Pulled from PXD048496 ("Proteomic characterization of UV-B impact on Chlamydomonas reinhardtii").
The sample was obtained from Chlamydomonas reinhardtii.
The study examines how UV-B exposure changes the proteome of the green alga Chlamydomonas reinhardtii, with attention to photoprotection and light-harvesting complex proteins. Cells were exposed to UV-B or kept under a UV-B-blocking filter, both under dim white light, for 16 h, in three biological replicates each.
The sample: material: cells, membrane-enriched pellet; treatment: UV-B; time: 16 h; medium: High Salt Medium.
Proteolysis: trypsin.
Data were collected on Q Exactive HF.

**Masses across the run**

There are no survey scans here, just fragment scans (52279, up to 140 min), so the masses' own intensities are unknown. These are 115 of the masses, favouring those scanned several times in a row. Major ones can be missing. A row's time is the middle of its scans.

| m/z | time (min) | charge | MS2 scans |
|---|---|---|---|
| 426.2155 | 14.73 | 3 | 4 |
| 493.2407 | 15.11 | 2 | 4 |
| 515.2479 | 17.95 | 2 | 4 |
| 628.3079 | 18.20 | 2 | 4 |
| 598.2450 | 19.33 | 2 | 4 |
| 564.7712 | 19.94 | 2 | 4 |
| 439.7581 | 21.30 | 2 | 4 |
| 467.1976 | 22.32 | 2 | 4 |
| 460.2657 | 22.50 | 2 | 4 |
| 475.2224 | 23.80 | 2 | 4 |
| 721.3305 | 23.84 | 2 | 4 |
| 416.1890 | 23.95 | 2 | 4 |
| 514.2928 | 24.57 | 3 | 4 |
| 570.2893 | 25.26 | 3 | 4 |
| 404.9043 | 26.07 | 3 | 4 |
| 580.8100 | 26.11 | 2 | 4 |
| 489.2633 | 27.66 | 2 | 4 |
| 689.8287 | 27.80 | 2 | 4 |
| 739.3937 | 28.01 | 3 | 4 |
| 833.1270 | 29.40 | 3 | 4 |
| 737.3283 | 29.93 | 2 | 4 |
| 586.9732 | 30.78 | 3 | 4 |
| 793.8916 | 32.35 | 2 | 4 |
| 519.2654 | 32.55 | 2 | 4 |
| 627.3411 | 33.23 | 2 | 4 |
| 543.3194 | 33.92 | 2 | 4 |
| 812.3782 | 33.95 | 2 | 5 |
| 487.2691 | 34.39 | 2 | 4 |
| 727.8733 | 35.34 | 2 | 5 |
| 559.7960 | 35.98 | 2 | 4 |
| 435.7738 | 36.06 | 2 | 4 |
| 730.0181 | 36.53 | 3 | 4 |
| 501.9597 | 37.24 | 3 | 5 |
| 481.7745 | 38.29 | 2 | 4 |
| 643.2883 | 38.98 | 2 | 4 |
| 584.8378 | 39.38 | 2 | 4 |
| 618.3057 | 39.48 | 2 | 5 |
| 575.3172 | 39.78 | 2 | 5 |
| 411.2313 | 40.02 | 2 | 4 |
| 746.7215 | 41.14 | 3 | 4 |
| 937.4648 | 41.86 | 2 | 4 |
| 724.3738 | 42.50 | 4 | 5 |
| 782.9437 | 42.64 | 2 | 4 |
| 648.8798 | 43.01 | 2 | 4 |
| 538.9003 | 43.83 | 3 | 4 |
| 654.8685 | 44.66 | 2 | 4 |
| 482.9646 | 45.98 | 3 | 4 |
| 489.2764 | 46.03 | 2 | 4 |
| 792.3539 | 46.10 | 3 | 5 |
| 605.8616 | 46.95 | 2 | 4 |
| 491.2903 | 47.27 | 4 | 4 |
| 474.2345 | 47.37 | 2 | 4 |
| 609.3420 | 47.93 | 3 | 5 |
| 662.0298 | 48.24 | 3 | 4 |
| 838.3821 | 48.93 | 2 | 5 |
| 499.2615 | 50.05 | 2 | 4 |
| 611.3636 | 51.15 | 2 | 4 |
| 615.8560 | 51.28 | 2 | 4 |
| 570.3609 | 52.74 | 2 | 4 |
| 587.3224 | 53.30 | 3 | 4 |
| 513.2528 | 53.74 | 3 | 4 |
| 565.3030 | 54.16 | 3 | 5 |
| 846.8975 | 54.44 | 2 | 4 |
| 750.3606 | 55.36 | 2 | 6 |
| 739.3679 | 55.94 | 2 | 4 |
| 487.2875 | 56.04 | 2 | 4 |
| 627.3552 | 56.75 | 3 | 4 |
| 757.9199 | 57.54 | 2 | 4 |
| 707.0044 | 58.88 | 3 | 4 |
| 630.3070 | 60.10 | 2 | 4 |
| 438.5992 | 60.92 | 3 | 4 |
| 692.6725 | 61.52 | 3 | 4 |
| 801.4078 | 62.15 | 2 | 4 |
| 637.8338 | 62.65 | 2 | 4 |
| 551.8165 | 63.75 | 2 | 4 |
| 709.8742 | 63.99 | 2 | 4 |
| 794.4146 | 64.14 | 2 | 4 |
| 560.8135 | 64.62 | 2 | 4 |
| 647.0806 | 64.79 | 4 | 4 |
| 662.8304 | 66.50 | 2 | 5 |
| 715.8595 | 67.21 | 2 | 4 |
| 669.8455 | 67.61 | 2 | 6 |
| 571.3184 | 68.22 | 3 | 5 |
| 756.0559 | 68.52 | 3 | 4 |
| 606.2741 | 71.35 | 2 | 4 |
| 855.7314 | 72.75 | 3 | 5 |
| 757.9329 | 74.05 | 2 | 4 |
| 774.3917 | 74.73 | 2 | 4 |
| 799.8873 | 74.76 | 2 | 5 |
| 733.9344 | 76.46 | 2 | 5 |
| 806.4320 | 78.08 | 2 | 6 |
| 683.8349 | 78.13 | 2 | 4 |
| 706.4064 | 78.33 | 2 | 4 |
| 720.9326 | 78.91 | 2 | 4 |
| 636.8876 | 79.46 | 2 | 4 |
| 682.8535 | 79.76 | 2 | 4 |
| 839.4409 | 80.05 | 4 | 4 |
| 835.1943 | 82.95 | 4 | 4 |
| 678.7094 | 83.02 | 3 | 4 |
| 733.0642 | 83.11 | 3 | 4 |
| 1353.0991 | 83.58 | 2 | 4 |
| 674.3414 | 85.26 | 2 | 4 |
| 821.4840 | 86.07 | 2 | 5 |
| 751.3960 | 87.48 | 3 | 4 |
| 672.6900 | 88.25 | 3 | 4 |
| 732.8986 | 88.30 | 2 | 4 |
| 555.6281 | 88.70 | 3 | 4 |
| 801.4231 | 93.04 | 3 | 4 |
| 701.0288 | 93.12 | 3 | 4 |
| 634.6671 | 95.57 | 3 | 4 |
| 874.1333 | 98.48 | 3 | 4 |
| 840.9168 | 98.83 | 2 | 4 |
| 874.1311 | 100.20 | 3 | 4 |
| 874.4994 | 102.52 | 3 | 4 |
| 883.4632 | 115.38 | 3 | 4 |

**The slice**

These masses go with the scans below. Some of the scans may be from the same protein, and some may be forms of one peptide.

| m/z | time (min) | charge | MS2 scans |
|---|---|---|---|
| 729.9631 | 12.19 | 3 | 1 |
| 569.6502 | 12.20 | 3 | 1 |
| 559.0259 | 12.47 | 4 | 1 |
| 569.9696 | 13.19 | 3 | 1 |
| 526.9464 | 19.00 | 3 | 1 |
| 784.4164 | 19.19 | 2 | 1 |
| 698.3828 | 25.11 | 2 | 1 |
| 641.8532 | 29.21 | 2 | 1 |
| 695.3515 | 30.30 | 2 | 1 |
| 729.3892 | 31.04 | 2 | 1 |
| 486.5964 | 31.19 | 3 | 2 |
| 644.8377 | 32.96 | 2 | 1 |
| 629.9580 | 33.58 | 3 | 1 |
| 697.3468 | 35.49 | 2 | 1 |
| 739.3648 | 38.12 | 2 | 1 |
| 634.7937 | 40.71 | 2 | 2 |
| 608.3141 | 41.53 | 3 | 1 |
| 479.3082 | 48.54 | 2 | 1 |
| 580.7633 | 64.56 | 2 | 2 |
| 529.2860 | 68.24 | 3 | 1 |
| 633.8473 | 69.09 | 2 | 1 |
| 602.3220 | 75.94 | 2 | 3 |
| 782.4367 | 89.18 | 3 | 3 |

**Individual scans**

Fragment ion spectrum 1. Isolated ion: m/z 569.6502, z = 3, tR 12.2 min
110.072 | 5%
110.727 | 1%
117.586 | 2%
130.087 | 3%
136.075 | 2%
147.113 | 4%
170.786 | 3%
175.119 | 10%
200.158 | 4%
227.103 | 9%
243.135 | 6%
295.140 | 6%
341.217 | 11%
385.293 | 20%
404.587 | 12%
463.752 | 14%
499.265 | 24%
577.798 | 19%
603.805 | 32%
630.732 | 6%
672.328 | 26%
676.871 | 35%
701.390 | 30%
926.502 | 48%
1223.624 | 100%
Plausible peptides:
#1 EIIKPEAPQHNFKR (0.90)
Source protein: CBS domain-containing protein (CHLRE_12g528000v5, A8J5B8)
Fragment matches: 110.072 (imm H) | 175.119 (y1+) | 227.103 (internal PE) | 243.135 (b2+) | 463.752 (y7++) | 499.265 (y8++) | 603.805 (y10-NH3++) | 701.390 (y5+) | 926.502 (y7+) | 1223.624 (y10+)

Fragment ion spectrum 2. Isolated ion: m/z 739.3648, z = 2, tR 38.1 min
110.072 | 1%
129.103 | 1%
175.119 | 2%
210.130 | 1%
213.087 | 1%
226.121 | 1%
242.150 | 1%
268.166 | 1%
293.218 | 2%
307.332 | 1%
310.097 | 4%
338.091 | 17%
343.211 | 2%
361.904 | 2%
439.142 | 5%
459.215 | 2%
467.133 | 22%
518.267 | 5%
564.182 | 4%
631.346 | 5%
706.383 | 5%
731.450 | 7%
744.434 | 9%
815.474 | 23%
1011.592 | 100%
Plausible peptides:
#1 C(+39.99)GHEPVALLGGATGR (0.70)
Source protein: Tyrosine--tRNA ligase (CHLRE_13g606050v5, A8JAY5), if the peptide is right
Fragment matches: 110.072 (imm H) | 175.119 (y1+) | 268.166 (internal PVA) | 310.097 (a3+) | 338.091 (b3+) | 439.142 (a4+) | 467.133 (b4+) | 518.267 (y6+) | 564.182 (b5+) | 631.346 (y7+) | 744.434 (y8+) | 815.474 (y9+) | 1011.592 (y11+)

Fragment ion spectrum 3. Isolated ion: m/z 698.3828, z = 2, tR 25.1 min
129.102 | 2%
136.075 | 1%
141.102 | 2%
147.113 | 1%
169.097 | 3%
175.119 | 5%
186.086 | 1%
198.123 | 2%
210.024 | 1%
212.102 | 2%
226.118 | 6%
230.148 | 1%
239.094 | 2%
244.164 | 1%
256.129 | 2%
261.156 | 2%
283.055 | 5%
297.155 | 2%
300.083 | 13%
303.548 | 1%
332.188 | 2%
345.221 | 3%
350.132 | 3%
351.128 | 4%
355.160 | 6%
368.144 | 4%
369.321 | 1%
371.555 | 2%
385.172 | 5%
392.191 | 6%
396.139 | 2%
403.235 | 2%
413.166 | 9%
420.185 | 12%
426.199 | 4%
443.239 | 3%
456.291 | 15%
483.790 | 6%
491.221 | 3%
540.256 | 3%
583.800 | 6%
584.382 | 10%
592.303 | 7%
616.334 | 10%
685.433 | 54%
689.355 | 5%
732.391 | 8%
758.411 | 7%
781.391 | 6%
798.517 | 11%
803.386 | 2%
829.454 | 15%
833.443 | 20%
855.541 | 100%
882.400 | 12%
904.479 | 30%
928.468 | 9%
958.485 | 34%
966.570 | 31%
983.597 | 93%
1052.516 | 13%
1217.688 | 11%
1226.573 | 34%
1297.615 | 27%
Plausible peptides:
#1 LVPQEAAAAAAAAGGK (0.99)
Source protein: tRNA 4-demethylwyosine synthase (AdoMet-dependent) (CHLRE_14g623300v5, A0A2K3CY54)
Fragment matches: 129.102 (y1-H2O+) | 147.113 (y1+) | 261.156 (y3+) | 332.188 (y4+) | 403.235 (y5+) | 583.800 (y14-NH3++) | 592.303 (y14++) | 616.334 (y8+) | 758.411 (y10+) | 829.454 (y11+) | 833.443 (b9-H2O+) | 904.479 (b10-H2O+) | 958.485 (y12+)

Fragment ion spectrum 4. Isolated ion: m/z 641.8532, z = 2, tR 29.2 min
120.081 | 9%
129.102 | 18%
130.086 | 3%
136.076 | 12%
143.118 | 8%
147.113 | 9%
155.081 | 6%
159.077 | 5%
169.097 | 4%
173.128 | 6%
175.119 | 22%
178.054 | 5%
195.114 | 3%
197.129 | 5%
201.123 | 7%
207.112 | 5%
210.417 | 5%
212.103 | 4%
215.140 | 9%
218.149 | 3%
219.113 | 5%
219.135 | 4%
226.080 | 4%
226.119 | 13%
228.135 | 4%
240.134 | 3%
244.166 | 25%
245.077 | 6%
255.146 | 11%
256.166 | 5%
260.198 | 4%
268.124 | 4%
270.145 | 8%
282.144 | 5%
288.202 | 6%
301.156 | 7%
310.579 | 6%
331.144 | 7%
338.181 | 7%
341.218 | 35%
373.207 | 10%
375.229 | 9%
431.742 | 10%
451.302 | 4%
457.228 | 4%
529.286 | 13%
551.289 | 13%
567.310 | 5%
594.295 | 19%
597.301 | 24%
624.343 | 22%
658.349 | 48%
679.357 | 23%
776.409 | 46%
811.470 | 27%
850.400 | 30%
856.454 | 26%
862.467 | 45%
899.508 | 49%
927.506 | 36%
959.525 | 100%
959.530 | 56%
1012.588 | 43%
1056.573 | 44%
Plausible peptides:
#1 GPAPPPSNLLYR via the M+1 peak (0.99)
Source protein: Intron-binding protein aquarius (CHLRE_06g300750v5, A0A2K3DR41)
Fragment matches: 136.076 (imm Y) | 155.081 (b2+) | 175.119 (y1+) | 226.119 (b3+) | 282.144 (internal PPS) | 338.181 (y2+) | 341.218 (internal NLL) | 431.742 (y7++) | 862.467 (y7+) | 959.530 (y8+) | 1056.573 (y9+)

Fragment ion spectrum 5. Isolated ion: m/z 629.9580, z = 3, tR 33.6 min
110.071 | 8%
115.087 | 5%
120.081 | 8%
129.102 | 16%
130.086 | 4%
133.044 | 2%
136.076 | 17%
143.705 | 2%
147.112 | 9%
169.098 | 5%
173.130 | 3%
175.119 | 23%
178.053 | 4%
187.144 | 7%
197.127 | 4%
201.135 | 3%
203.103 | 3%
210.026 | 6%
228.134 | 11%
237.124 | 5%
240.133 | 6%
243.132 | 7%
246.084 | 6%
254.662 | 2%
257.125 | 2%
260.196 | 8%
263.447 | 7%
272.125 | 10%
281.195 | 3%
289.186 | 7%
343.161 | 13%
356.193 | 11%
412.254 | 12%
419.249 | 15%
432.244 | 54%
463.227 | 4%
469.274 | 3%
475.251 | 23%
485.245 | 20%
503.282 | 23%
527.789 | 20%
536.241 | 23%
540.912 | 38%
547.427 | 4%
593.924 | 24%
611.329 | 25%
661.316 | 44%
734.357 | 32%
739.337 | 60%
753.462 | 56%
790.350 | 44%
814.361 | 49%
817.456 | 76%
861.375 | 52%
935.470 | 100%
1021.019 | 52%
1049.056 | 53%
Plausible peptides:
#1 AAEAEAAAEAAAAEADGEAAK (0.90)
Source protein: Uncharacterized protein (CHLRE_13g562750v5, A0A2K3CZ18)
Fragment matches: 115.087 (a2+) | 129.102 (y1-H2O+) | 130.086 (y1-NH3+) | 147.112 (y1+) | 272.125 (b3+) | 289.186 (y3+) | 343.161 (b4+) | 475.251 (y5+) | 661.316 (y7+) | 790.350 (y8+) | 814.361 (b9+)

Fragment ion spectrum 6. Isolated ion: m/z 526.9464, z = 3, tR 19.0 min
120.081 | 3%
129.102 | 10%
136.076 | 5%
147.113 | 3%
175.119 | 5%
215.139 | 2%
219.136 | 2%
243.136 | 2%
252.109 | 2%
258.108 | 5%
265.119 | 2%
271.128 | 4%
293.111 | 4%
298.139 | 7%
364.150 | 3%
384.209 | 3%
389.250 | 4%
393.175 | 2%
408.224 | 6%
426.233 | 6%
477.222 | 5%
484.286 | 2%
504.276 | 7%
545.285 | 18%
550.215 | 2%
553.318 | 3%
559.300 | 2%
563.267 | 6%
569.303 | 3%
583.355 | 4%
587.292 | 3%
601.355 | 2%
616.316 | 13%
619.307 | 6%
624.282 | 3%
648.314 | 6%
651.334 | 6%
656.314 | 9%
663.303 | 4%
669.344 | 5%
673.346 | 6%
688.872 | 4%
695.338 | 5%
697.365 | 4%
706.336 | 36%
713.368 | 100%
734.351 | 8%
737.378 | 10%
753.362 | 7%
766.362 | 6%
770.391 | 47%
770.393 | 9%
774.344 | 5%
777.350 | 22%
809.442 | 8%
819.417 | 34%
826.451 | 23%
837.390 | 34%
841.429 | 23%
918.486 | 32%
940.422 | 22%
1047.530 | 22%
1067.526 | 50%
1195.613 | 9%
Plausible peptides:
#1 (+27.99)-EIIKPEAPQHNFK (0.75)
Source protein: CBS domain-containing protein (CHLRE_12g528000v5, A8J5B8), if the peptide is right
Fragment matches: 120.081 (imm F) | 129.102 (y1-H2O+) | 147.113 (y1+) | 243.136 (a2+) | 271.128 (b2+) | 298.139 (internal PEA) | 384.209 (b3+) | 408.224 (y3+) | 426.233 (internal KPEA) | 477.222 (y8-NH3++) | 545.285 (y4+) | 656.314 (y5-NH3+) | 673.346 (y5+) | 753.362 (y6-NH3+) | 770.393 (y6+) | 809.442 (b7+) | 841.429 (y7+) | 1067.526 (y9+) | 1195.613 (y10+)

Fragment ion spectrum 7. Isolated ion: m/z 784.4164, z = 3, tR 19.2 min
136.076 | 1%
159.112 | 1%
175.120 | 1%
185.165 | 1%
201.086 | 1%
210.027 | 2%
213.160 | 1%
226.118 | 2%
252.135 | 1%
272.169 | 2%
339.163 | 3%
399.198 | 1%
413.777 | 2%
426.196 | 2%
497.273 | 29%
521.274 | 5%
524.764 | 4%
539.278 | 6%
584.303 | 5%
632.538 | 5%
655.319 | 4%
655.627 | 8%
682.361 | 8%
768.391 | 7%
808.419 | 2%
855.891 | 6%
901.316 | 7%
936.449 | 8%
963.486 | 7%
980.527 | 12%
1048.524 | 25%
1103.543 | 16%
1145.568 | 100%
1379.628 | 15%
Plausible peptides:
#1 LVLDKADPQPQPPGPDGQPGAPR via the M+1 peak (0.90)
Source protein: CCR4-NOT transcription complex subunit 1 (CHLRE_14g632950v5, A0A2K3CYY3)
Fragment matches: 175.120 (y1+) | 185.165 (a2+) | 213.160 (b2+) | 226.118 (internal PQ) | 252.135 (internal PPG) | 272.169 (y2+) | 399.198 (y8++) | 524.764 (y11++) | 682.361 (y7+) | 980.527 (b9+) | 1048.524 (y11+) | 1145.568 (y12+)

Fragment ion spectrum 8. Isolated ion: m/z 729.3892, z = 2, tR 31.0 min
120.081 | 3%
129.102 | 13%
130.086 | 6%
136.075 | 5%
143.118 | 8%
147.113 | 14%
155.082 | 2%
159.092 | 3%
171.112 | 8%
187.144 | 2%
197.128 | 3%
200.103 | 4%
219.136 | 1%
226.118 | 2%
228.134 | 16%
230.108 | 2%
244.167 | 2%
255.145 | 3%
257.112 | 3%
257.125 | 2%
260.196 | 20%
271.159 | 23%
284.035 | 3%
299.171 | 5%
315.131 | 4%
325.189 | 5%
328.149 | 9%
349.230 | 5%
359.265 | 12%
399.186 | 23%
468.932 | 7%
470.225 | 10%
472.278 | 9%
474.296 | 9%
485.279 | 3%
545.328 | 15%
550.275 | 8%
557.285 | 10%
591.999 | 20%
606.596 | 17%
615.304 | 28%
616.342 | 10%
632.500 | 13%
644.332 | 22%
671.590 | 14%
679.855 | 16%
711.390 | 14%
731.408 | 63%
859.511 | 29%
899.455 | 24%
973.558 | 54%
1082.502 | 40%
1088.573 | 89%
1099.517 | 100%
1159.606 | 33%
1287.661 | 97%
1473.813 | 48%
Plausible peptides:
#1 VAGAADNKWADVLK (0.99)
Source protein: CBS domain-containing protein (CHLRE_12g528000v5, A8J5B8)
Fragment matches: 129.102 (y1-H2O+) | 130.086 (y1-NH3+) | 143.118 (a2+) | 147.113 (y1+) | 159.092 (imm W) | 171.112 (b2+) | 200.103 (internal AGA) | 228.134 (b3+) | 260.196 (y2+) | 299.171 (b4+) | 315.131 (internal GAAD) | 359.265 (y3+) | 474.296 (y4+) | 545.328 (y5+) | 644.332 (y12++) | 679.855 (y13++) | 731.408 (y6+) | 859.511 (y7+) | 1088.573 (y9+) | 1099.517 (b11+) | 1159.606 (y10+) | 1287.661 (y12+)

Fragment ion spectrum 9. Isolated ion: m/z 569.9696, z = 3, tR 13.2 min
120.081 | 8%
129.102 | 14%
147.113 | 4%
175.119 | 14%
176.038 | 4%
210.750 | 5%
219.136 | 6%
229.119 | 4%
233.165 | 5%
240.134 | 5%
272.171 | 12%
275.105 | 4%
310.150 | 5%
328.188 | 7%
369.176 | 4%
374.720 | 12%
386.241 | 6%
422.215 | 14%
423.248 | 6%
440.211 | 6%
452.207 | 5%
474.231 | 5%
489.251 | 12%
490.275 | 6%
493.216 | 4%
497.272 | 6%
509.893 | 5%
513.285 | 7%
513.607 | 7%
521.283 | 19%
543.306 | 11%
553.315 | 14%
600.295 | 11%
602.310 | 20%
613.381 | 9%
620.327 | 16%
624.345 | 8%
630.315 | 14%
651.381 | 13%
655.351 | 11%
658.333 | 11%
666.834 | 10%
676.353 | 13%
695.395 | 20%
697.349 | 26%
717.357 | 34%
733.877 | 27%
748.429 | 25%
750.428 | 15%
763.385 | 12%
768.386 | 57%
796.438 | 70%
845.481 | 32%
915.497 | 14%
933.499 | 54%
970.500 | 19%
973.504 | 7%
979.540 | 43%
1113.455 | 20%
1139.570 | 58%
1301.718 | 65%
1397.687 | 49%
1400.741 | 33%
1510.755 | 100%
Plausible peptides:
#1 AAVDLVC(+57.02)TQHNKVPR (0.99)
Source protein: UspA domain-containing protein (CHLRE_07g356850v5, A0A2K3DLP2)
Fragment matches: 175.119 (y1+) | 272.171 (y2+) | 490.275 (y8++) | 613.381 (y5+) | 676.353 (y11++) | 733.877 (y12++) | 750.428 (y6+) | 979.540 (y8+) | 1139.570 (y9+)

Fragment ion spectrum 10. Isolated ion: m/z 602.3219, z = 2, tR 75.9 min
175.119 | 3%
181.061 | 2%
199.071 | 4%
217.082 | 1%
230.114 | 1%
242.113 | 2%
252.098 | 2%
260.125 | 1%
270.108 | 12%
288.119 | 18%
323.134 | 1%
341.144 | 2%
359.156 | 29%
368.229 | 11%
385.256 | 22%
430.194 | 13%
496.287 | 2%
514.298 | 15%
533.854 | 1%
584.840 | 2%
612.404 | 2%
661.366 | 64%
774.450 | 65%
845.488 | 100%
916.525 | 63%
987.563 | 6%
Plausible peptides:
#1 (+42.01)-SSAAALFEPLR (0.99)
Source protein: CBS domain-containing protein (CHLRE_12g528000v5, A8J5B8)
Fragment matches: 175.119 (y1+) | 199.071 (b2-H2O+) | 217.082 (b2+) | 230.114 (internal SAA) | 260.125 (a3+) | 270.108 (b3-H2O+) | 288.119 (b3+) | 341.144 (b4-H2O+) | 359.156 (b4+) | 368.229 (y3-NH3+) | 385.256 (y3+) | 430.194 (b5+) | 496.287 (y4-H2O+) | 514.298 (y4+) | 661.366 (y5+) | 774.450 (y6+) | 845.488 (y7+) | 916.525 (y8+) | 987.563 (y9+)

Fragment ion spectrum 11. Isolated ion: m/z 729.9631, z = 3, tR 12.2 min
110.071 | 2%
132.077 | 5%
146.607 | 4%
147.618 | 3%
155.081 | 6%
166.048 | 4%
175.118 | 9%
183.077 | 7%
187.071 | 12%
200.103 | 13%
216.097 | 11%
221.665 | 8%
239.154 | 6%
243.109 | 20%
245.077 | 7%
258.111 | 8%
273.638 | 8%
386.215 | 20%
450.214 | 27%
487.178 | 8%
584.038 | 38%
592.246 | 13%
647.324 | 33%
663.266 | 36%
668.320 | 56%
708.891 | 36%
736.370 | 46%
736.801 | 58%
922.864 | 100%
Plausible peptides:
#1 GSAGAGEGEFDDDEDSAKGM(+15.99)AR (0.90)
Source protein: Importin N-terminal domain-containing protein (CHLRE_02g097250v5, A0A2K3E212)
Fragment matches: 175.118 (y1+) | 187.071 (internal GE) | 200.103 (internal AGA) | 216.097 (b3+) | 245.077 (internal DE) | 386.215 (y4-CH4SO+) | 450.214 (y4+) | 663.266 (y12++) | 736.370 (y7+) | 736.801 (y13++) | 922.864 (y17++)

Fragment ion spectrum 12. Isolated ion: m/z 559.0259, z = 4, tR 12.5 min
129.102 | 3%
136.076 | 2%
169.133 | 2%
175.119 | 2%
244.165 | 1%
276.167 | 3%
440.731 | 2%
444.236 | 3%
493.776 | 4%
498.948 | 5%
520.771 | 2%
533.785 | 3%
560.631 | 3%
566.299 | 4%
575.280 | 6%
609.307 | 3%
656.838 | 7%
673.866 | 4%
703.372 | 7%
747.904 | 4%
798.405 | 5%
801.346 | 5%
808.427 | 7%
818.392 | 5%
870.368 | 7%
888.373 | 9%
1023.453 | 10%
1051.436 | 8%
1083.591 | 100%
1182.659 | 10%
Plausible peptides:
#1 KGEEGGEGGSYVPVTQRPETR (0.90)
Source protein: Intron-binding protein aquarius (CHLRE_06g300750v5, A0A2K3DR41)
Fragment matches: 136.076 (imm Y) | 175.119 (y1+) | 276.167 (y2+) | 444.236 (y7++) | 493.776 (y8++) | 533.785 (y9-NH3++) | 801.346 (b9+) | 870.368 (b10-H2O+) | 888.373 (b10+) | 1051.436 (b11+) | 1083.591 (y9+) | 1182.659 (y10+)

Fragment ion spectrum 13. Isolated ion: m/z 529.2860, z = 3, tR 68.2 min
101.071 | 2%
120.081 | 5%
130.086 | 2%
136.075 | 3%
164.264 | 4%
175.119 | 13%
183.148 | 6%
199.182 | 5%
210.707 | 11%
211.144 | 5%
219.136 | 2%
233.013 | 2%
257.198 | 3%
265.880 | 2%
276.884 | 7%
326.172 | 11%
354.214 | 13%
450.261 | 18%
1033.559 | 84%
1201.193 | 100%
Plausible peptides: no reliable match

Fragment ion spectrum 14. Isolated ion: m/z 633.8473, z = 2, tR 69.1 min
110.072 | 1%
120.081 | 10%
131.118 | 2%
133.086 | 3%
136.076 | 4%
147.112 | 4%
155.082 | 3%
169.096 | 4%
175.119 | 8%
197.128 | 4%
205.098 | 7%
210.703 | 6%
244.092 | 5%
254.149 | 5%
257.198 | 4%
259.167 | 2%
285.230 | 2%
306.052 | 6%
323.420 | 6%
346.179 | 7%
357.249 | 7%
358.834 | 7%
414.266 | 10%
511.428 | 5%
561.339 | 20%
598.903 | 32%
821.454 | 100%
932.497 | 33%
Plausible peptides:
#1 FGLQPYFGPLK (0.99)
Source protein: protein disulfide-isomerase (CHLRE_07g326600v5, A0A2K3DJK2)
Fragment matches: 120.081 (imm F) | 136.076 (imm Y) | 147.112 (y1+) | 155.082 (internal GP) | 205.098 (b2+) | 357.249 (y3+) | 414.266 (y4+) | 561.339 (y5+) | 821.454 (y7+)

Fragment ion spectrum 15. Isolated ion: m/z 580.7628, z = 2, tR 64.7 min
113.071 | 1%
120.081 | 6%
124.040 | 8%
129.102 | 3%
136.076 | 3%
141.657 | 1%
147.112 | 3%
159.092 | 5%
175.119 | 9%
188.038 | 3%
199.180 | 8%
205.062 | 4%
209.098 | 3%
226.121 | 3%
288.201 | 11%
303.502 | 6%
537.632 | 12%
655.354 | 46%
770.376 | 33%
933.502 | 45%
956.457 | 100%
Plausible peptides:
#1 GM(+15.99)WDFFVSR (0.99)
Source protein: Crossover junction endonuclease MUS81-like HHH domain-containing protein (CHLRE_09g388726v5, A0A2K3DDZ0)
Fragment matches: 120.081 (imm F) | 159.092 (imm W) | 175.119 (y1+) | 205.062 (b2+) | 655.354 (y5+) | 770.376 (y6+) | 956.457 (y7+)

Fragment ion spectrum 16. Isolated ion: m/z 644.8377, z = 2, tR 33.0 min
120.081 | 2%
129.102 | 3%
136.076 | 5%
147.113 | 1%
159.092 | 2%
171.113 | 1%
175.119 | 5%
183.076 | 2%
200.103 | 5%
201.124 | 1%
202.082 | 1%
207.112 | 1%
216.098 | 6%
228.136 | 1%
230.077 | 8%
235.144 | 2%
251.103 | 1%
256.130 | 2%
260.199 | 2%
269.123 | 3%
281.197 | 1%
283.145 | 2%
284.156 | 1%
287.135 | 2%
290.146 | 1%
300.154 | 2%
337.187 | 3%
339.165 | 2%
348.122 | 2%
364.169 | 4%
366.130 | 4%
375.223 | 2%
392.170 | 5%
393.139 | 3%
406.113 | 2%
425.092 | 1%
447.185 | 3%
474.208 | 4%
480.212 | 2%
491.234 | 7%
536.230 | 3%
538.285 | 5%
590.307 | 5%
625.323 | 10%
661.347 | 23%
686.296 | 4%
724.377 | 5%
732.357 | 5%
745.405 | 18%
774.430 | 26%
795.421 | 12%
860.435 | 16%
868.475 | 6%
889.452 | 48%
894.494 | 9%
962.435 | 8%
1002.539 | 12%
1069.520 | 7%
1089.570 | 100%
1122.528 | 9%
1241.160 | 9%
Plausible peptides:
#1 AQSIDLAVVGC(+57.02)R (0.99)
Source protein: UspA domain-containing protein (CHLRE_07g356850v5, A0A2K3DLP2)
Fragment matches: 171.113 (internal AV) | 175.119 (y1+) | 183.076 (b2-NH3+) | 200.103 (b2+) | 201.124 (internal SI) | 216.098 (internal QS) | 269.123 (b3-H2O+) | 287.135 (b3+) | 300.154 (internal DLA) | 392.170 (y3+) | 474.208 (y4-NH3+) | 491.234 (y4+) | 590.307 (y5+) | 661.347 (y6+) | 774.430 (y7+) | 889.452 (y8+) | 1002.539 (y9+) | 1089.570 (y10+)

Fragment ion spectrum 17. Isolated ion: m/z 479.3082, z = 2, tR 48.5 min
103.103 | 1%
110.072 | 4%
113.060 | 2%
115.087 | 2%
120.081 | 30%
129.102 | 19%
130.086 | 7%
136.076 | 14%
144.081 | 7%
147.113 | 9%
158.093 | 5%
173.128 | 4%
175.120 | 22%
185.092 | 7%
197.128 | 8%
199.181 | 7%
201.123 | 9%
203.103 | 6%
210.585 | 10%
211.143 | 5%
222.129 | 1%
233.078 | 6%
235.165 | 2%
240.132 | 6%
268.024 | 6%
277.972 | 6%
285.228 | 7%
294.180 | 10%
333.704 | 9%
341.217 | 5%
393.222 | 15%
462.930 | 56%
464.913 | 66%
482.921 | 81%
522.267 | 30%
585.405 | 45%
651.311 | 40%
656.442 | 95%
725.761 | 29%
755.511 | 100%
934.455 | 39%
Plausible peptides:
#1 TTVALALLR (0.98)
Source protein: 3'-5' exonuclease domain-containing protein (CHLRE_16g672100v5, A0A2K3CVN6)
Fragment matches: 158.093 (y1-NH3+) | 175.120 (y1+) | 185.092 (b2-H2O+) | 203.103 (b2+) | 585.405 (y5+) | 656.442 (y6+) | 755.511 (y7+)

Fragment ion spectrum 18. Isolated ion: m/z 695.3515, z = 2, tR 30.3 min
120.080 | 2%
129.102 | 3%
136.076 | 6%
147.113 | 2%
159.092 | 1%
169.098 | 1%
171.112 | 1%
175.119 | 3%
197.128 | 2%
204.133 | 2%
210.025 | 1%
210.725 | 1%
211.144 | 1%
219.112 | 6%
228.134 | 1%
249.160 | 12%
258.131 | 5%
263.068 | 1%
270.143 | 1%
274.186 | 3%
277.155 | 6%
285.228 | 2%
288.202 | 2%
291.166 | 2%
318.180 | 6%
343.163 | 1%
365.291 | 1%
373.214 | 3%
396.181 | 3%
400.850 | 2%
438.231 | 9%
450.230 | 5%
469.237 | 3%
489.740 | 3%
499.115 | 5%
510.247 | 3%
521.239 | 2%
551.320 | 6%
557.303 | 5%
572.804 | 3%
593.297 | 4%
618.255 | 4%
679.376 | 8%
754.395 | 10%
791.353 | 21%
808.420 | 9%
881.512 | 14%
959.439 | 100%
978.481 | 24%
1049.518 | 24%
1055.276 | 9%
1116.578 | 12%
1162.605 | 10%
Plausible peptides:
#1 FAVLPAPEDSSTR (0.95)
Source protein: protein disulfide-isomerase (CHLRE_07g326600v5, A0A2K3DJK2)
Fragment matches: 120.080 (imm F) | 175.119 (y1+) | 219.112 (b2+) | 318.180 (b3+) | 396.181 (y7++) | 450.230 (y4+) | 791.353 (y7+) | 959.439 (y9+)

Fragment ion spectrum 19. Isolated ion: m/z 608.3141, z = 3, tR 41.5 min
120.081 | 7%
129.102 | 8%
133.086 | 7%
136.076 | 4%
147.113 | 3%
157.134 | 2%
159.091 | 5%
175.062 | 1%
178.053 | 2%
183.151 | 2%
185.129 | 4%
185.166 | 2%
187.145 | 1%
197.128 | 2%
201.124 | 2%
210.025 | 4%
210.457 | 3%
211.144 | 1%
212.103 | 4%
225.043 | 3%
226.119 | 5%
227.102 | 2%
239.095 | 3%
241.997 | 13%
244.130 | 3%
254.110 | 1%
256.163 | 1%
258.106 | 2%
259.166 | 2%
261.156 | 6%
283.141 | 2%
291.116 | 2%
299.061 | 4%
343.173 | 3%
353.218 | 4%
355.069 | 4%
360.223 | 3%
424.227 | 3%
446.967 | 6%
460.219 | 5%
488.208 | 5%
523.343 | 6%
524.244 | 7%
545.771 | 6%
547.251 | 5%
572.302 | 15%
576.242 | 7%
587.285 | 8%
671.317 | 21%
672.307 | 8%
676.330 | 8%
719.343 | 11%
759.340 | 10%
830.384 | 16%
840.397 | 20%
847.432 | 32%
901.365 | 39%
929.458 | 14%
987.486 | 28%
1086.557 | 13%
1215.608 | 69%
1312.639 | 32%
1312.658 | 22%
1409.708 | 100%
Plausible peptides:
#1 LAASAPPEVFSFESSKR (0.40)
Source protein: CCR4-NOT transcription complex subunit 1 (CHLRE_14g632950v5, A0A2K3CYY3), if the peptide is right
Fragment matches: 120.081 (imm F) | 157.134 (a2+) | 185.129 (b2+) | 256.163 (b3+) | 987.486 (y8+) | 1086.557 (y9+) | 1215.608 (y10+) | 1312.658 (y11+) | 1409.708 (y12+)

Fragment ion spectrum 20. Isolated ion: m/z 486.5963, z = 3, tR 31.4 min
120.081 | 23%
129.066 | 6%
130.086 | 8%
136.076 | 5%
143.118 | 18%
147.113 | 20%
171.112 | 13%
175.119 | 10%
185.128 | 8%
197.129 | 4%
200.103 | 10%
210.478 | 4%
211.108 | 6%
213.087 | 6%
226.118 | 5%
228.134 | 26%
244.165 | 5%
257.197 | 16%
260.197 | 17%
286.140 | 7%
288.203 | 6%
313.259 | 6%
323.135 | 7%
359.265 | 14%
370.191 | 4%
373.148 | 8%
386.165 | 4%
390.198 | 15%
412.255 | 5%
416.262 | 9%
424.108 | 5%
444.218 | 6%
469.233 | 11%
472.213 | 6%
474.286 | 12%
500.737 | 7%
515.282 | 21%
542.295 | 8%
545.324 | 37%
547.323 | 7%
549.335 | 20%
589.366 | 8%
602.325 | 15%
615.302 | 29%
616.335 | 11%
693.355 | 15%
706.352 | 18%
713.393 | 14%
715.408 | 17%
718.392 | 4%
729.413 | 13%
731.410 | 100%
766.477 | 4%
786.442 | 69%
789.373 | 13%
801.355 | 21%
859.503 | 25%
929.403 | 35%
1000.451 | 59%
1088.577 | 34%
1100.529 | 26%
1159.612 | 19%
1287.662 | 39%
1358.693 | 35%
Same neutral mass as scan 8, in a different charge state and at about the same time. Shared peaks include scan 8's y3+, y4+, y5+, y6+, y7+, y9+, y10+ and y12+.
Plausible peptides:
#1 VAGAADNKWADVLK (0.99)
Source protein: CBS domain-containing protein (CHLRE_12g528000v5, A8J5B8)
Fragment matches: 129.066 (internal AG) | 130.086 (y1-NH3+) | 143.118 (a2+) | 147.113 (y1+) | 171.112 (b2+) | 200.103 (internal AGA) | 228.134 (b3+) | 260.197 (y2+) | 286.140 (internal ADV) | 359.265 (y3+) | 373.148 (internal WAD) | 474.286 (y4+) | 545.324 (y5+) | 713.393 (y6-H2O+) | 731.410 (y6+) | 859.503 (y7+) | 1088.577 (y9+) | 1159.612 (y10+) | 1287.662 (y12+) | 1358.693 (y13+)

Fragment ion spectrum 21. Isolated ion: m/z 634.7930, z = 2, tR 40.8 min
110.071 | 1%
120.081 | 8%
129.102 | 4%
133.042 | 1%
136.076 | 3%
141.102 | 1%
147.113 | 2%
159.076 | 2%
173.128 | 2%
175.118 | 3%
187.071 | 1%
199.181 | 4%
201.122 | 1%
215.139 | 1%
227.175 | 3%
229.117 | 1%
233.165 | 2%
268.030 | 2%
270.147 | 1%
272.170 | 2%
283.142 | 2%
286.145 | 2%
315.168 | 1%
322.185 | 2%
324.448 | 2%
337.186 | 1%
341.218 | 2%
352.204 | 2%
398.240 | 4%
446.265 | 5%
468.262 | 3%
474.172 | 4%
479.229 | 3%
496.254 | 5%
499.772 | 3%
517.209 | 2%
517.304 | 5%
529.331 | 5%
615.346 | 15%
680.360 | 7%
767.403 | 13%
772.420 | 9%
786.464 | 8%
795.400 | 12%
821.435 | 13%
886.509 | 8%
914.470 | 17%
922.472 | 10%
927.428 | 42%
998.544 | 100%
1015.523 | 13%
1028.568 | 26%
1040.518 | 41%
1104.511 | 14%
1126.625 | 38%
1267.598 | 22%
Plausible peptides:
#1 DAC(+57.02)TFDLGLEK (0.55)
Source protein: thioredoxin-disulfide reductase (NADPH) (Q8H6T2), if the peptide is right
Fragment matches: 120.081 (imm F) | 129.102 (y1-H2O+) | 133.042 (imm C(cam)) | 147.113 (y1+) | 159.076 (a2+) | 187.071 (b2+) | 446.265 (y4+) | 821.435 (y7+) | 922.472 (y8+)

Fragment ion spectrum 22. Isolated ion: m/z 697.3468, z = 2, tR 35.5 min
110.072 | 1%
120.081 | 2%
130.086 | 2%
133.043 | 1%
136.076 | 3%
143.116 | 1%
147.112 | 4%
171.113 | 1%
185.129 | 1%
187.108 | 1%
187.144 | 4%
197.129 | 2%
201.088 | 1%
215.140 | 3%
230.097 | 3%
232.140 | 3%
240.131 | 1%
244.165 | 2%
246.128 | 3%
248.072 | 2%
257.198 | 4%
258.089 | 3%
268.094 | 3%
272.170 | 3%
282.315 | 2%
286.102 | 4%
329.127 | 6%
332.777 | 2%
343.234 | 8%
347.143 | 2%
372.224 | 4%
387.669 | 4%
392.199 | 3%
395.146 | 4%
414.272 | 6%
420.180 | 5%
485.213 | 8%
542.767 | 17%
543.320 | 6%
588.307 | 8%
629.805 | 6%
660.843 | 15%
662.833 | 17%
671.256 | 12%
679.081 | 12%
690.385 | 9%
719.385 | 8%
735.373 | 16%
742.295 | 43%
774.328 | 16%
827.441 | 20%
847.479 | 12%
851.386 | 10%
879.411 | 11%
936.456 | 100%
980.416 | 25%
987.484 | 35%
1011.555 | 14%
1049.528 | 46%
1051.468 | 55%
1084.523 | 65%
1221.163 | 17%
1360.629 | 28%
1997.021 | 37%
Plausible peptides:
#1 (-17.03)-QVVPC(+57.02)HFEAPVK (0.90)
Source protein: Uncharacterized protein (CHLRE_13g562750v5, A0A2K3CZ18)
Fragment matches: 110.072 (imm H) | 120.081 (imm F) | 130.086 (y1-NH3+) | 133.043 (imm C(cam)) | 147.112 (y1+) | 343.234 (y3+) | 395.146 (internal PC(+57.02)H) | 414.272 (y4+) | 485.213 (internal HFEA) | 542.767 (y9++) | 543.320 (y5+) | 690.385 (y6+) | 742.295 (internal PC(+57.02)HFEA) | 827.441 (y7+) | 851.386 (b7+) | 980.416 (b8+) | 987.484 (y8+) | 1051.468 (b9+) | 1084.523 (y9+)

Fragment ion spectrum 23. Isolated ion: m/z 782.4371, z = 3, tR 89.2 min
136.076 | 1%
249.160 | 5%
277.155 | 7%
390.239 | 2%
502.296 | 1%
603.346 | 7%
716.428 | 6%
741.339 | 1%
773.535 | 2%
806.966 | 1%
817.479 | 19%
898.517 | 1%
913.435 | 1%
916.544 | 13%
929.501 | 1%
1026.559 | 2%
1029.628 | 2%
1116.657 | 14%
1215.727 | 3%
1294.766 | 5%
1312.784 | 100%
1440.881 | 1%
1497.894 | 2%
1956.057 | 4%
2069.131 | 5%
Plausible peptides:
#1 IYIVDEDGKPVSIVTLTDVLR (0.99)
Source protein: CBS domain-containing protein (CHLRE_12g528000v5, A8J5B8)
Fragment matches: 136.076 (imm Y) | 249.160 (a2+) | 277.155 (b2+) | 390.239 (b3+) | 502.296 (y4+) | 603.346 (y5+) | 716.428 (y6+) | 806.966 (y15++) | 817.479 (y7+) | 916.544 (y8+) | 1026.559 (y19-NH3++) | 1029.628 (y9+) | 1116.657 (y10+) | 1215.727 (y11+) | 1294.766 (y12-H2O+) | 1312.784 (y12+) | 1440.881 (y13+) | 1497.894 (y14+) | 1956.057 (y18+) | 2069.131 (y19+)

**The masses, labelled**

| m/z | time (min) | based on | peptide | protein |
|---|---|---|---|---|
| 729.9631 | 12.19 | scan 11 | GSAGAGEGEFDDDEDSAKGM(+15.99)AR | Importin N-terminal domain-containing protein (A0A2K3E212) |
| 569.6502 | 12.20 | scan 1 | EIIKPEAPQHNFKR | CBS domain-containing protein (A8J5B8) |
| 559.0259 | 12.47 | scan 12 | KGEEGGEGGSYVPVTQRPETR | Intron-binding protein aquarius (A0A2K3DR41) |
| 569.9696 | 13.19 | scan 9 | AAVDLVC(+57.02)TQHNKVPR | UspA domain-containing protein (A0A2K3DLP2) |
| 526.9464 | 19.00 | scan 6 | (+27.99)-EIIKPEAPQHNFK (uncertain) | CBS domain-containing protein (A8J5B8), if the peptide is right |
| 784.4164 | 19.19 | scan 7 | LVLDKADPQPQPPGPDGQPGAPR via the M+1 peak | CCR4-NOT transcription complex subunit 1 (A0A2K3CYY3) |
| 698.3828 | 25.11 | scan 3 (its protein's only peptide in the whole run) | LVPQEAAAAAAAAGGK | tRNA 4-demethylwyosine synthase (AdoMet-dependent) (A0A2K3CY54) (rests on one peptide) |
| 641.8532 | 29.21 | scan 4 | GPAPPPSNLLYR via the M+1 peak | Intron-binding protein aquarius (A0A2K3DR41) |
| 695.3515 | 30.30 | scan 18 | FAVLPAPEDSSTR | protein disulfide-isomerase (A0A2K3DJK2) |
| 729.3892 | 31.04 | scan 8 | VAGAADNKWADVLK | CBS domain-containing protein (A8J5B8) |
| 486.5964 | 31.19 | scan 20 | VAGAADNKWADVLK | CBS domain-containing protein (A8J5B8) |
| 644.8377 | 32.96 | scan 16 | AQSIDLAVVGC(+57.02)R | UspA domain-containing protein (A0A2K3DLP2) |
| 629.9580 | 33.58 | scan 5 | AAEAEAAAEAAAAEADGEAAK | Uncharacterized protein (A0A2K3CZ18) |
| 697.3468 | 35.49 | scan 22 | (-17.03)-QVVPC(+57.02)HFEAPVK | Uncharacterized protein (A0A2K3CZ18) |
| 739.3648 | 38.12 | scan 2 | C(+39.99)GHEPVALLGGATGR (uncertain) | Tyrosine--tRNA ligase (A8JAY5), if the peptide is right |
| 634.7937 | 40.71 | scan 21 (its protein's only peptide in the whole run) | DAC(+57.02)TFDLGLEK (uncertain) | thioredoxin-disulfide reductase (NADPH) (Q8H6T2), if the peptide is right (rests on one peptide) |
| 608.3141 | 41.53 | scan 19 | LAASAPPEVFSFESSKR (only a guess) | CCR4-NOT transcription complex subunit 1 (A0A2K3CYY3), if the peptide is right |
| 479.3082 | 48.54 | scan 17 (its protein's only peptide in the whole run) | TTVALALLR | 3'-5' exonuclease domain-containing protein (A0A2K3CVN6) (rests on one peptide) |
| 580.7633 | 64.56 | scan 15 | GM(+15.99)WDFFVSR | Crossover junction endonuclease MUS81-like HHH domain-containing protein (A0A2K3DDZ0) |
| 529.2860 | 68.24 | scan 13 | unlabelled | - |
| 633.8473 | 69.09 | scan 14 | FGLQPYFGPLK | protein disulfide-isomerase (A0A2K3DJK2) |
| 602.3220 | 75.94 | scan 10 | (+42.01)-SSAAALFEPLR | CBS domain-containing protein (A8J5B8) |
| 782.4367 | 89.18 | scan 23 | IYIVDEDGKPVSIVTLTDVLR | CBS domain-containing protein (A8J5B8) |

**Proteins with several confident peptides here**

- Scans 1, 8, 10, 20 and 23: 4 peptides of CBS domain-containing protein (CHLRE_12g528000v5, A8J5B8). These scans cover residues 2-12, 305-318 and 346-380 of its 409 residues. Scan 6 may belong here too.
- Scans 4 and 12: 2 peptides of Intron-binding protein aquarius (CHLRE_06g300750v5, A0A2K3DR41). These scans cover residues 318-338 and 634-645 of its 1844 residues.
- Scans 5 and 22: 2 peptides of Uncharacterized protein (CHLRE_13g562750v5, A0A2K3CZ18). These scans cover residues 434-445 and 547-567 of its 593 residues.
- Scans 9 and 16: 2 peptides of UspA domain-containing protein (CHLRE_07g356850v5, A0A2K3DLP2). These scans cover residues 83-97 and 124-135 of its 399 residues.
- Scans 14 and 18: 2 peptides of protein disulfide-isomerase (CHLRE_07g326600v5, A0A2K3DJK2). These scans cover residues 479-489 and 611-623 of its 767 residues.